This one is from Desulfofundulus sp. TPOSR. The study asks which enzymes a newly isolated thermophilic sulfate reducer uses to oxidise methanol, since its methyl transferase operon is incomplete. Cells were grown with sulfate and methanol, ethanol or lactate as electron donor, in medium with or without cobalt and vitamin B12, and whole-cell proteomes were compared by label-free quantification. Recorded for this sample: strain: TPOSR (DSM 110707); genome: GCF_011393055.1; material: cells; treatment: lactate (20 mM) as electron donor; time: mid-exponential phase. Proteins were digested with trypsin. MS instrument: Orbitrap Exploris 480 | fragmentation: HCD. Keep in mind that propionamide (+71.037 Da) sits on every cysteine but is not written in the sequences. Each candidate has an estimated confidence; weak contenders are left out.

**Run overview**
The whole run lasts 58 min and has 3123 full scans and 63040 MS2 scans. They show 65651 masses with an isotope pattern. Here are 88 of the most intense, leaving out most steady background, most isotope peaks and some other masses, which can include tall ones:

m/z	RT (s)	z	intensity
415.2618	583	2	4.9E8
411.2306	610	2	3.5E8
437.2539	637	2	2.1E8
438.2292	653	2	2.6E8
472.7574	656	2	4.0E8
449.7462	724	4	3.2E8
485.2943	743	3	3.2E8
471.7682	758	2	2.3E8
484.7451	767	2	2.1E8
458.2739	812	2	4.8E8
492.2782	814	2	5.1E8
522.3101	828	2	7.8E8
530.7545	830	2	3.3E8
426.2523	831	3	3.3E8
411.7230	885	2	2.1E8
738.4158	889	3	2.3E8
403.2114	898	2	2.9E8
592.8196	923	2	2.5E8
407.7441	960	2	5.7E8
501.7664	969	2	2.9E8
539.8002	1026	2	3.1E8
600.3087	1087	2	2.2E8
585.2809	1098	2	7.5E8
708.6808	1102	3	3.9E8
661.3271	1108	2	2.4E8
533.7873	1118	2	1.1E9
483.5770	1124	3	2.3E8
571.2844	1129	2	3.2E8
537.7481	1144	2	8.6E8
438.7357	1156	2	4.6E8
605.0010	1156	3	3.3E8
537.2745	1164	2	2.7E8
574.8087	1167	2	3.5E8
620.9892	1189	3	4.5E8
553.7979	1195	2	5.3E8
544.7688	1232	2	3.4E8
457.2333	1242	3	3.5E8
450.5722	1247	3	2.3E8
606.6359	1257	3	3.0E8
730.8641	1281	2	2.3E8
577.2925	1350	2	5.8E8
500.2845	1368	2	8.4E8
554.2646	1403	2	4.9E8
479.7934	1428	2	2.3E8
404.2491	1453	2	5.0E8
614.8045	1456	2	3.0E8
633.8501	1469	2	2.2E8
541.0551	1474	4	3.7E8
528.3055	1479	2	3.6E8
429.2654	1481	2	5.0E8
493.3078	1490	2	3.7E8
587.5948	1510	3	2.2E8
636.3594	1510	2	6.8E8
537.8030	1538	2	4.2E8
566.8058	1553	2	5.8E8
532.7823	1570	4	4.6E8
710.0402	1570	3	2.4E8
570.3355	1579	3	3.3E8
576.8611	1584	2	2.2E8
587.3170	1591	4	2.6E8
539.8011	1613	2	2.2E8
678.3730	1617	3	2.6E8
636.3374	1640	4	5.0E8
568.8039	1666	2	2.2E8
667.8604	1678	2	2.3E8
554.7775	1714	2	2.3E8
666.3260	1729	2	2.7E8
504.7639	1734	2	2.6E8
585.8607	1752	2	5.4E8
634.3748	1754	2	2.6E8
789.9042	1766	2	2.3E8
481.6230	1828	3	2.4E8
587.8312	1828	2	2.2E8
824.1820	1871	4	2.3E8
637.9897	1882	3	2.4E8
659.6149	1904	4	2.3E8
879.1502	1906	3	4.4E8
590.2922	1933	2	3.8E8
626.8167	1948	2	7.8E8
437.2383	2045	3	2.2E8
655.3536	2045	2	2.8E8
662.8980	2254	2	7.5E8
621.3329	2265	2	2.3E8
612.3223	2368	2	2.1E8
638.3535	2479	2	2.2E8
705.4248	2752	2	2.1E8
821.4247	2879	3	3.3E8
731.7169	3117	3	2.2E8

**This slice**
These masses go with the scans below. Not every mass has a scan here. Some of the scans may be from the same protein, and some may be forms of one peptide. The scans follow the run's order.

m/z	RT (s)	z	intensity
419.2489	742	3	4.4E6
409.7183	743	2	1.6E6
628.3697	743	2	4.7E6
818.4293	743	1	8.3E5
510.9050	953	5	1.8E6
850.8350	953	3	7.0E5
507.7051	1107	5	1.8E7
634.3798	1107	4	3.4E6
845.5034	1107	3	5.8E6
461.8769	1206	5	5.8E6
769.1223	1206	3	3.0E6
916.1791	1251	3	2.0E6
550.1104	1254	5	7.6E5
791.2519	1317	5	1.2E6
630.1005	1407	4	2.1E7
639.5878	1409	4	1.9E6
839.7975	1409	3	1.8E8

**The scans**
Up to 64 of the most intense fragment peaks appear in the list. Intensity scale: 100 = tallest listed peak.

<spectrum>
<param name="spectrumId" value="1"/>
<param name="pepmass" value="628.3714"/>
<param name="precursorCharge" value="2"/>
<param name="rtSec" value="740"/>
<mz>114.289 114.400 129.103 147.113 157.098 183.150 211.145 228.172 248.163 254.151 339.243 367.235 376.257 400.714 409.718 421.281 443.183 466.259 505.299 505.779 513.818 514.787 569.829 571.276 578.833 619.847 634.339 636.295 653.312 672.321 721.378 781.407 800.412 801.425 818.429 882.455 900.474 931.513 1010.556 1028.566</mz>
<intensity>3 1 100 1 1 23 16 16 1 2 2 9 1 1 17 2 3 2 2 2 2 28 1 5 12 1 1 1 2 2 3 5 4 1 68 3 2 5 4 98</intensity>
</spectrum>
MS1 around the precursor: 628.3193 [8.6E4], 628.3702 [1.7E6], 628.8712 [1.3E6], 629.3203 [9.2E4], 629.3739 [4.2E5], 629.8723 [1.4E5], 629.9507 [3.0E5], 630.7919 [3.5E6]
Assignment: VKPLPSEEKTK (confidence 99%)
Ions assigned: 129.103 [y1-H2O] | 1028.566 [y9] | 818.429 [y7] | 514.787 [y9^2+] | 409.718 [y7^2+] | 211.145 [b2-NH3] | 228.172 [b2] | 578.833 [y10^2+] | 931.513 [y8] | 571.276 [int PSEEK] | 800.412 [y7-H2O] | 1010.556 [y9-H2O] | 721.378 [y6] | 466.259 [y8^2+] | 653.312 [int PLPSEE] | 505.299 [y4] | 339.243 [int KPL] | 421.281 [b4-NH3] | 505.779 [y9-H2O^2+] | 672.321 [int PSEEKT] | 569.829 [y10-H2O^2+] | 376.257 [y3] | 400.714 [y7-H2O^2+] | 248.163 [y2] | 634.339 [y5] | 147.113 [y1]

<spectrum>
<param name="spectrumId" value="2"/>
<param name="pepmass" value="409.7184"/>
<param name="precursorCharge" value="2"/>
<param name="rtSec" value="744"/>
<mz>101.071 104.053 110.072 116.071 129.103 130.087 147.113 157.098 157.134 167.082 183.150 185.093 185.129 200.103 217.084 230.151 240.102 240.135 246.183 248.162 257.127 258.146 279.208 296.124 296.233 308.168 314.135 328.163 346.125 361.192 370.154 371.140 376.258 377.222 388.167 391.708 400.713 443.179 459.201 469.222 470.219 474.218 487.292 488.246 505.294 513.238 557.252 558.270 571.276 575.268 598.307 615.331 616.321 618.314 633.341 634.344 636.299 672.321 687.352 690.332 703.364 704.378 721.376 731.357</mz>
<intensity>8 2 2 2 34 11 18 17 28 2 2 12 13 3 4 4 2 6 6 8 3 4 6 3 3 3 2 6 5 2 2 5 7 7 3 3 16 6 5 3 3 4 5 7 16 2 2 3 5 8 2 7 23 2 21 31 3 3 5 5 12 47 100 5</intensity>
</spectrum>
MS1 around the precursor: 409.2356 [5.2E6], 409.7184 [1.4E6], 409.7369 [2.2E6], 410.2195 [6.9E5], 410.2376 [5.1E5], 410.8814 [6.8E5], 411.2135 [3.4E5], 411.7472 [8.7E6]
Against scan 1, the neutral mass is about 437.31 Da lighter. The two peak together, so the shorter may have broken off the longer in the ion source. The peaks in common include that scan's y1, y2, y3, y5 and y6.
Assignment: PSEEKTK (confidence 99%)
Ions assigned: 721.376 [y6] | 129.103 [y1-H2O] | 634.344 [y5] | 147.113 [y1] | 157.098 [a2] | 400.713 [parent-H2O^2+] | 185.093 [b2] | 703.364 [y6-H2O] | 130.087 [y1-NH3] | 248.162 [y2] | 376.258 [y3] | 443.179 [b4] | 240.135 [int EK-H2O] | 487.292 [y4-H2O] | 571.276 [b5] | 346.125 [int SEE] | 474.218 [int SEEK] | 258.146 [int EK] | 217.084 [int SE] | 230.151 [y2-H2O] | 296.124 [b3-H2O] | 672.321 [b6] | 167.082 [b2-H2O] | 314.135 [b3] | 361.192 [y6^2+]

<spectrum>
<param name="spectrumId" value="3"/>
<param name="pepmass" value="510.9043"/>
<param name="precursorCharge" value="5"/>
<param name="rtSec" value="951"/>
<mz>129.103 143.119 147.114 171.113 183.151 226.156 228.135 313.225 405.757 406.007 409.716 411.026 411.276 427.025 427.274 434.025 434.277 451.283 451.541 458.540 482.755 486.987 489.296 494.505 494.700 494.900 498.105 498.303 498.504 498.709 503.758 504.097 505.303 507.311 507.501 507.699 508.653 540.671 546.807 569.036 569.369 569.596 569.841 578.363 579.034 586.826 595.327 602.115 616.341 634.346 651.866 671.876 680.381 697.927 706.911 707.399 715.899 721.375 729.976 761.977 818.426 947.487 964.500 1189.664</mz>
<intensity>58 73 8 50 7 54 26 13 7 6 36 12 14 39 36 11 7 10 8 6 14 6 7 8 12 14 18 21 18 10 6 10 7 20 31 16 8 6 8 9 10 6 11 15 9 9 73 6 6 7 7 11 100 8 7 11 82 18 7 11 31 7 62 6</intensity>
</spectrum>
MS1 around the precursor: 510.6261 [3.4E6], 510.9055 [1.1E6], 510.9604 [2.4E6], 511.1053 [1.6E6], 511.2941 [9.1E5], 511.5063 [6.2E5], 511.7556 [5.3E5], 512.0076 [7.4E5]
Compared with scan 1, the neutral mass is about 1294.76 Da heavier. Shared peaks include that scan's y1, y4, y5, y6, y7 and y7^2+.
Assignment: M(+15.99)KIRPLGERVVVKPLPSEEKTK (confidence 90%)
Ions assigned: 129.103 [y1-H2O] | 409.716 [y7^2+] | 507.501 [parent-NH3^5+] | 818.426 [y7] | 498.303 [parent-CH4SO^5+ isotope] | 507.311 [parent-H2O^5+] | 721.375 [y6] | 498.504 [parent-CH4SO^5+ 2nd isotope] | 498.105 [parent-CH4SO^5+] | 507.699 [parent-NH3^5+ isotope] | 578.363 [b15^3+] | 569.841 [y10-H2O^2+] | 761.977 [b13^2+] | 498.709 [parent-CH4SO^5+ 3rd isotope] | 697.927 [b12^2+] | 147.114 [y1] | 634.346 [y5] | 505.303 [y4] | 540.671 [b14^3+] | 616.341 [y5-H2O]

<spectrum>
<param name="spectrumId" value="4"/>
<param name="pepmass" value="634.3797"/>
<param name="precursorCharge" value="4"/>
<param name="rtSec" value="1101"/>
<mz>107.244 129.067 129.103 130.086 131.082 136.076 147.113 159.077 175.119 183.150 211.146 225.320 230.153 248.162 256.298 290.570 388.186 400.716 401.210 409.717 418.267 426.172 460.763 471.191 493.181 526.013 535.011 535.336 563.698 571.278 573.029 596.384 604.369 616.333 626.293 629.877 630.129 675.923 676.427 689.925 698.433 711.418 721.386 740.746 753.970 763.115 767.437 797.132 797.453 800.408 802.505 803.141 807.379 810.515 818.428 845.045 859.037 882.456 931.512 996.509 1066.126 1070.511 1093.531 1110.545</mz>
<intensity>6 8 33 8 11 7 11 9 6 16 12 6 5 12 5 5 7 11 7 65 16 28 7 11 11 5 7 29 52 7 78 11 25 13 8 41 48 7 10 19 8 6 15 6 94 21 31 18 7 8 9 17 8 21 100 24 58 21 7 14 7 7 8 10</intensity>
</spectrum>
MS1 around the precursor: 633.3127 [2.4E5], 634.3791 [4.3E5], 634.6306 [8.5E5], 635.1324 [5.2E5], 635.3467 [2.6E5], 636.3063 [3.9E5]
Against scan 3, the neutral mass is about 16.00 Da lighter. The peaks in common include scan 3's y1, y7 and y7^2+. Moved by the same mass, divided by the ion's charge: that scan's b12^2+ to 689.925, b13^2+ to 753.970, b14^3+ to 535.336, b15^3+ to 573.029.
Assignment: MKIRPLGERVVVKPLPSEEKTK (confidence 90%)
Ions assigned: 818.428 [y7] | 753.970 [b13^2+] | 573.029 [b15^3+] | 409.717 [y7^2+] | 859.037 [b15^2+] | 630.129 [parent-NH3^4+] | 629.877 [parent-H2O^4+] | 129.103 [y1-H2O] | 535.336 [b14^3+] | 763.115 [b20^3+] | 689.925 [b12^2+] | 183.150 [int PL-CO] | 616.333 [y5-H2O] | 248.162 [y2] | 211.146 [int PL] | 147.113 [y1] | 400.716 [y7-H2O^2+] | 802.505 [b14^2+] | 130.086 [y1-NH3] | 571.278 [int PSEEK] | 931.512 [y8] | 230.153 [y2-H2O]

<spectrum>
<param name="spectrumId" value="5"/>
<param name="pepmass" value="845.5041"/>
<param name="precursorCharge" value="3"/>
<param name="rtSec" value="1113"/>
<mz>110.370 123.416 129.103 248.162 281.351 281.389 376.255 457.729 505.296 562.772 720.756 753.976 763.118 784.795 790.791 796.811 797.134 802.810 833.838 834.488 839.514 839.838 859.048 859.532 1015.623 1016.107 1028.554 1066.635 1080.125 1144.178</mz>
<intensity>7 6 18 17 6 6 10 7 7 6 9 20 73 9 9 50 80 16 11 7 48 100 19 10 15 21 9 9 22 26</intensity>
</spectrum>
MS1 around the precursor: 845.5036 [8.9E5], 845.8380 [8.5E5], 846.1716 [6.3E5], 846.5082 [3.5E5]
Same neutral mass as scan 4, at another charge and at about the same time. Recurring here: scan 4's b13^2+, b15^2+ and y2.
Assignment: MKIRPLGERVVVKPLPSEEKTK (confidence 60%); else other (confidence 40%)
Ions assigned: 839.838 [parent-NH3^3+] | 1144.178 [b20^2+] | 1080.125 [b19^2+] | 753.976 [b13^2+] | 859.048 [b15^2+] | 129.103 [y1-H2O] | 248.162 [y2] | 376.255 [y3] | 1028.554 [y9] | 505.296 [y4]

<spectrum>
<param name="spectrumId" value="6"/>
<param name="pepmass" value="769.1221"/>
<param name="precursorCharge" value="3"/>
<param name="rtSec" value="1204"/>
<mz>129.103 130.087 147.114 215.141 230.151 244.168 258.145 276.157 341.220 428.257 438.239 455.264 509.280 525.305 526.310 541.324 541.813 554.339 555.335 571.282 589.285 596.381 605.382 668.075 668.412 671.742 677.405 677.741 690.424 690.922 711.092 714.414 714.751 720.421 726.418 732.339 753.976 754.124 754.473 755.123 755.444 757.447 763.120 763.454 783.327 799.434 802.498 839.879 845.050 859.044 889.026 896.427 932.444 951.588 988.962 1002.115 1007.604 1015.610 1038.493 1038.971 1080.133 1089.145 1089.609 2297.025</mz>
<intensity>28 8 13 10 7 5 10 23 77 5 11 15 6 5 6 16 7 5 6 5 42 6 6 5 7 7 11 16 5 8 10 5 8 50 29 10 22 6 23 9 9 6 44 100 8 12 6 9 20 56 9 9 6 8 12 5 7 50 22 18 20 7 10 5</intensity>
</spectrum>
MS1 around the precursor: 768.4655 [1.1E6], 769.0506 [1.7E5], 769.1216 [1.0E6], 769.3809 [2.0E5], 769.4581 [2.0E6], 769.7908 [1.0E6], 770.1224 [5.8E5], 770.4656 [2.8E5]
Compared with scan 4, this peptide measures about 229.15 Da lighter. The peaks in common include that scan's b13^2+, b14^2+, b15^2+ and y1. Shifted by that mass: scan 4's y7 to 589.285 (y5 here).
Assignment: MKIRPLGERVVVKPLPSEEK (confidence 90%)
Ions assigned: 763.454 [parent-NH3^3+] | 859.044 [b15^2+] | 1015.610 [b18^2+] | 763.120 [parent-H2O^3+] | 589.285 [y5] | 129.103 [y1-H2O] | 276.157 [y2] | 754.473 [b13^2+ isotope] | 753.976 [b13^2+] | 1080.133 [b19^2+] | 541.324 [b9^2+] | 455.264 [y8-H2O^2+] | 147.114 [y1] | 799.434 [y7] | 258.145 [y2-H2O] | 755.444 [y13^2+] | 889.026 [y16^2+] | 130.087 [y1-NH3] | 690.922 [y12^2+] | 802.498 [b14^2+] | 571.282 [y5-H2O]

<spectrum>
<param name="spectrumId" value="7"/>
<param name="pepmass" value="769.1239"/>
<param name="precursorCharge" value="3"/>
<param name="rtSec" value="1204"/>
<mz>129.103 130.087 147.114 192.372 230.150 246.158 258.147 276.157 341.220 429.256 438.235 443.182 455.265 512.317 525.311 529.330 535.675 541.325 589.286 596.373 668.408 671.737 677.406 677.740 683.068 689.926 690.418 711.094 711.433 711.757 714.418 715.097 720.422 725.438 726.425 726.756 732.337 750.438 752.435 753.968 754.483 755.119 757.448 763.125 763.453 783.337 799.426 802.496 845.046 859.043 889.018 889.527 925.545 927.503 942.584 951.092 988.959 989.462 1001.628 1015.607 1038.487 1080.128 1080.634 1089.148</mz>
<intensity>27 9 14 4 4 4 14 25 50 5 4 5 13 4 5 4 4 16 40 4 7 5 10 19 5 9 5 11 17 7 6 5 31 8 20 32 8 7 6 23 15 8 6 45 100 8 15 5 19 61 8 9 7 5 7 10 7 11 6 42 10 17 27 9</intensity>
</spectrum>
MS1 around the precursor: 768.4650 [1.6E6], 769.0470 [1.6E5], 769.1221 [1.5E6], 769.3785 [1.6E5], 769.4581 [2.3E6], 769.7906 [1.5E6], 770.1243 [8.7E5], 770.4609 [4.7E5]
Same precursor as scan 6 and at about the same time. Recurring here: scan 6's b15^2+, b18^2+, b19^2+, y1, y2, y5, y7 and y16^2+.
Assignment: MKIRPLGERVVVKPLPSEEK (confidence 99%)
Ions assigned: 763.453 [parent-NH3^3+] | 859.043 [b15^2+] | 763.125 [parent-H2O^3+] | 1015.607 [b18^2+] | 589.286 [y5] | 1080.634 [b19^2+ isotope] | 129.103 [y1-H2O] | 276.157 [y2] | 753.968 [b13^2+] | 1080.128 [b19^2+] | 541.325 [b9^2+] | 799.426 [y7] | 147.114 [y1] | 258.147 [y2-H2O] | 455.265 [y8-H2O^2+] | 951.092 [b17^2+] | 130.087 [y1-NH3] | 889.527 [y16^2+ isotope] | 689.926 [b12^2+] | 725.438 [y19^3+] | 889.018 [y16^2+] | 925.545 [b8] | 942.584 [b17-NH3^2+] | 802.496 [b14^2+] | 443.182 [int PSEE] | 529.330 [b4]

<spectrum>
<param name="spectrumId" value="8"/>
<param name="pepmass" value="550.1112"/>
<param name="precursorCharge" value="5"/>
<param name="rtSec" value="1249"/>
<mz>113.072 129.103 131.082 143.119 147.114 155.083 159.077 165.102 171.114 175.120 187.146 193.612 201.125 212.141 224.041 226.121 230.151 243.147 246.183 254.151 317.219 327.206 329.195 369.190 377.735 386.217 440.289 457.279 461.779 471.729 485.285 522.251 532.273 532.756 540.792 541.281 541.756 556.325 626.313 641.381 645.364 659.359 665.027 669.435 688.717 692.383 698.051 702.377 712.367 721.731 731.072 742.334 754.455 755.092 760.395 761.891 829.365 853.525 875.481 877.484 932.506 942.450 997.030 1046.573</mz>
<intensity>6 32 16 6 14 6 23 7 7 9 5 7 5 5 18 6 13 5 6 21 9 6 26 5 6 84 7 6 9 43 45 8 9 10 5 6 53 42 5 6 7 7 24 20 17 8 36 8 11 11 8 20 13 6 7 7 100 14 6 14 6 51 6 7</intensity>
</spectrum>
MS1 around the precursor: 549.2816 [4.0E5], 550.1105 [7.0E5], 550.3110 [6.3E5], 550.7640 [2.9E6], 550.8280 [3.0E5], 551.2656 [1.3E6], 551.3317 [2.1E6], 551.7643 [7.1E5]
Assignment: TKGGIVLPETAKEKPQEGEVVAVGPGR (confidence 90%)
Ions assigned: 386.217 [y4] | 485.285 [y5] | 556.325 [y6] | 698.051 [b20^3+] | 329.195 [y3] | 665.027 [b19^3+] | 254.151 [int VGP] | 669.435 [b7] | 230.151 [b2] | 754.455 [y8] | 175.120 [y1] | 731.072 [b21^3+] | 193.612 [y4^2+] | 165.102 [y3^2+] | 1046.573 [b20^2+] | 997.030 [b19^2+] | 327.206 [int GGIV] | 457.279 [b5] | 377.735 [y8^2+] | 243.147 [y5^2+] | 212.141 [b2-H2O] | 369.190 [y4-NH3]

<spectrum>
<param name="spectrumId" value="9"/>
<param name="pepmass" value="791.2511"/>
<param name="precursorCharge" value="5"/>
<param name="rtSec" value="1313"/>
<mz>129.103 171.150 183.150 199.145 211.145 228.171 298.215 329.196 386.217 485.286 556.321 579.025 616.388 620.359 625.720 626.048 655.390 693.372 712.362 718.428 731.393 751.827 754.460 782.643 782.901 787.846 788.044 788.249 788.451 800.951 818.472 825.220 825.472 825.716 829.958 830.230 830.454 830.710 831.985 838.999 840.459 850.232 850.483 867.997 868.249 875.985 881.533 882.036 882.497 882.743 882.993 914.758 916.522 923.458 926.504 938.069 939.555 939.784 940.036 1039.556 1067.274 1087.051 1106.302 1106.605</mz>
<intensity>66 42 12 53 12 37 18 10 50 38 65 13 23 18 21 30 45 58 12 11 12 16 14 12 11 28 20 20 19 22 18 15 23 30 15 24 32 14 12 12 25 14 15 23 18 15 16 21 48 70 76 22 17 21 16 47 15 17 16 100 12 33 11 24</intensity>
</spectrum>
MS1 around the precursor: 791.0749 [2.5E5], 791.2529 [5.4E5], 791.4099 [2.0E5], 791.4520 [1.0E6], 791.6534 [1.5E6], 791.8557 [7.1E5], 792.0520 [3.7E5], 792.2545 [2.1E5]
Against scan 8, this peptide measures about 1205.70 Da heavier. Shared peaks include that scan's y3, y4, y5, y6 and y8.
Assignment: VVVKPLPSEEKTKGGIVLPETAKEKPQEGEVVAVGPGR (confidence 90%)
Ions assigned: 1039.556 [y20^2+] | 556.321 [y6] | 693.372 [y20^3+] | 199.145 [b2] | 386.217 [y4] | 882.497 [y26^3+] | 938.069 [b18^2+] | 655.390 [y7] | 171.150 [a2] | 485.286 [y5] | 228.171 [int VK] | 787.846 [parent-NH3^5+] | 840.459 [y16^2+] | 882.036 [b17^2+ isotope] | 625.720 [b18^3+] | 788.044 [parent-NH3^5+ isotope] | 788.249 [parent-NH3^5+ 2nd isotope] | 788.451 [parent-NH3^5+ 3rd isotope] | 298.215 [b3] | 881.533 [b17^2+] | 926.504 [y18^2+] | 875.985 [y17^2+] | 754.460 [y8] | 211.145 [int PL] | 183.150 [int PL-CO] | 831.985 [b16^2+] | 718.428 [b13^2+] | 329.196 [y3]

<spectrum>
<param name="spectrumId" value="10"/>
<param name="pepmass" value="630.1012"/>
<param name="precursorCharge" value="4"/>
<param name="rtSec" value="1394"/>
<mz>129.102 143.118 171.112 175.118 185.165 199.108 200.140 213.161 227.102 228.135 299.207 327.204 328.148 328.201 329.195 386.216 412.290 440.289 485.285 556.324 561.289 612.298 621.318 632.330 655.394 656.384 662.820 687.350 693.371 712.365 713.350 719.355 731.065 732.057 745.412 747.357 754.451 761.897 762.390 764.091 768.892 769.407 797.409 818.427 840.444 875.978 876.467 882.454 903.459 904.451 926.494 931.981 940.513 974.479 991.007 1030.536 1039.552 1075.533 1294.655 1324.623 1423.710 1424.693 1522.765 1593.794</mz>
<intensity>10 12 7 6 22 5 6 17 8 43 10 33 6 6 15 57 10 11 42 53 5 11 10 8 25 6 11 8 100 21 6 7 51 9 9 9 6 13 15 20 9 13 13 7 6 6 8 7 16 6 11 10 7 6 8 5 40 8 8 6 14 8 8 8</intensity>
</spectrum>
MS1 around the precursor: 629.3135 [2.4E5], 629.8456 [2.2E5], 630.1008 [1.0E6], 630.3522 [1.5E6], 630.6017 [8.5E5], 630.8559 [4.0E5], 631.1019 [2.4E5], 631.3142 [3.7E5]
Relative to scan 8, this peptide measures about 229.14 Da lighter. The peaks in common include scan 8's y1, y3, y4, y5, y6 and y8. Moved by the same mass, divided by the ion's charge: that scan's b5 to 228.135 (b3 here), b7 to 440.289 (b5 here), b19^2+ to 882.454 (b17^2+ here), b20^2+ to 931.981 (b18^2+ here).
Assignment: GGIVLPETAKEKPQEGEVVAVGPGR (confidence 99%)
Ions assigned: 693.371 [y20^3+] | 386.216 [y4] | 556.324 [y6] | 731.065 [y21^3+] | 228.135 [b3] | 485.285 [y5] | 1039.552 [y20^2+] | 327.204 [b4] | 655.394 [y7] | 185.165 [int IV-CO] | 764.091 [y22^3+] | 213.161 [int IV] | 329.195 [y3] | 143.118 [int GI-CO] | 926.494 [y18^2+] | 440.289 [b5] | 931.981 [b18^2+] | 299.207 [a4] | 227.102 [int PE] | 1294.655 [y13] | 991.007 [y19^2+] | 171.112 [int GI] | 940.513 [y10] | 882.454 [b17^2+] | 200.140 [a3] | 175.118 [y1] | 840.444 [y16^2+] | 754.451 [y8] | 328.201 [y7^2+] | 875.978 [y17^2+] | 1030.536 [y20-H2O^2+] | 199.108 [int PE-CO]

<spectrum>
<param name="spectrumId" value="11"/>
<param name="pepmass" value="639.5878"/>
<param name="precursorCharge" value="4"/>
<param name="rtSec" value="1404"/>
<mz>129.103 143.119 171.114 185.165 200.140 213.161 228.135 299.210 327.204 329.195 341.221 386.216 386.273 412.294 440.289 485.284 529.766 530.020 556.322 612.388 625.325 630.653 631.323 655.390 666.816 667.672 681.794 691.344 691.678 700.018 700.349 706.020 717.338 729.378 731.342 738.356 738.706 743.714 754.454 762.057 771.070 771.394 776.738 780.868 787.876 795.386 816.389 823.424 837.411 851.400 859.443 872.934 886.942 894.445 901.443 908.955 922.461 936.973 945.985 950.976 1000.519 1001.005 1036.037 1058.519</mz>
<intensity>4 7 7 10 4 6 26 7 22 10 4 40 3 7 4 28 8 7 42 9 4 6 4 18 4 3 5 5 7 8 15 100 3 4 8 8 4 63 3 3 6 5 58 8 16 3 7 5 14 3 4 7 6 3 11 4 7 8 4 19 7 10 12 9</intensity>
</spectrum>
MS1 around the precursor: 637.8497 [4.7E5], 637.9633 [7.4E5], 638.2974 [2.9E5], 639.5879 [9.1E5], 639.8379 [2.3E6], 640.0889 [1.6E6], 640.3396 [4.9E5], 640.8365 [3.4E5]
Relative to scan 10, this peptide measures about 37.95 Da heavier. The peaks in common include that scan's b4, b5, y3, y4, y5, y6, y7 and y8. Shifted by that mass, divided by the ion's charge: that scan's b17^2+ to 901.443, b18^2+ to 950.976, y20^2+ to 1058.519, y20^3+ to 706.020, y21^3+ to 743.714.
Assignment: GGIVLPETAKEKPQEGEVVAVGPGR, carrying a calcium ion in place of two protons (+37.947 Da) at an undetermined site (confidence 90%)
Ions assigned: 706.020 [y20^3+] | 743.714 [y21^3+] | 776.738 [y22^3+] | 556.322 [y6] | 386.216 [y4] | 485.284 [y5] | 228.135 [b3] | 327.204 [b4] | 950.976 [b18^2+] | 655.390 [y7] | 901.443 [b17^2+] | 185.165 [int IV-CO] | 329.195 [y3] | 1058.519 [y20^2+] | 299.210 [a4] | 412.294 [a5] | 143.119 [int GI-CO] | 171.114 [int GI] | 630.653 [y18^3+] | 213.161 [int IV] | 200.140 [a3] | 440.289 [b5] | 666.816 [y13^2+] | 795.386 [y15^2+] | 754.454 [y8]

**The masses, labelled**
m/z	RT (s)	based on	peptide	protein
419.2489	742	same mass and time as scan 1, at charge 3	VKPLPSEEKTK	groES
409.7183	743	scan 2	PSEEKTK	groES
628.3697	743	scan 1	VKPLPSEEKTK	groES
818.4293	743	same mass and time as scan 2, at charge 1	PSEEKTK	groES
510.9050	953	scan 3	M(+15.99)KIRPLGERVVVKPLPSEEKTK	groES
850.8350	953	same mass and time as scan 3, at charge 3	M(+15.99)KIRPLGERVVVKPLPSEEKTK	groES
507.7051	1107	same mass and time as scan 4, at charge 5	MKIRPLGERVVVKPLPSEEKTK	groES
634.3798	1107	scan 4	MKIRPLGERVVVKPLPSEEKTK	groES
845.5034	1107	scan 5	MKIRPLGERVVVKPLPSEEKTK (uncertain)	groES, if the peptide is right
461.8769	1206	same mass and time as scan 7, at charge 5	MKIRPLGERVVVKPLPSEEK	groES
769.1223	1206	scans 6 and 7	MKIRPLGERVVVKPLPSEEK	groES
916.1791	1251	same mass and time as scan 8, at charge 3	TKGGIVLPETAKEKPQEGEVVAVGPGR	groES
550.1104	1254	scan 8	TKGGIVLPETAKEKPQEGEVVAVGPGR	groES
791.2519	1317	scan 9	VVVKPLPSEEKTKGGIVLPETAKEKPQEGEVVAVGPGR	groES
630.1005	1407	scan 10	GGIVLPETAKEKPQEGEVVAVGPGR	groES
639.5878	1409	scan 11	GGIVLPETAKEKPQEGEVVAVGPGR + a calcium ion in place of two protons (+37.947 Da) (site open)	groES
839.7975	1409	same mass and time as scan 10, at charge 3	GGIVLPETAKEKPQEGEVVAVGPGR	groES

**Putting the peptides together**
- Scans 1, 2, 3, 4, 6, 7, 8, 9, 10 and 11: 7 peptides of Co-chaperonin GroES (groES, A0A1M6E6F8, Desulfofundulus thermosubterraneus). These scans cover residues 1-47 of its 96 residues. Scan 5 may belong here too.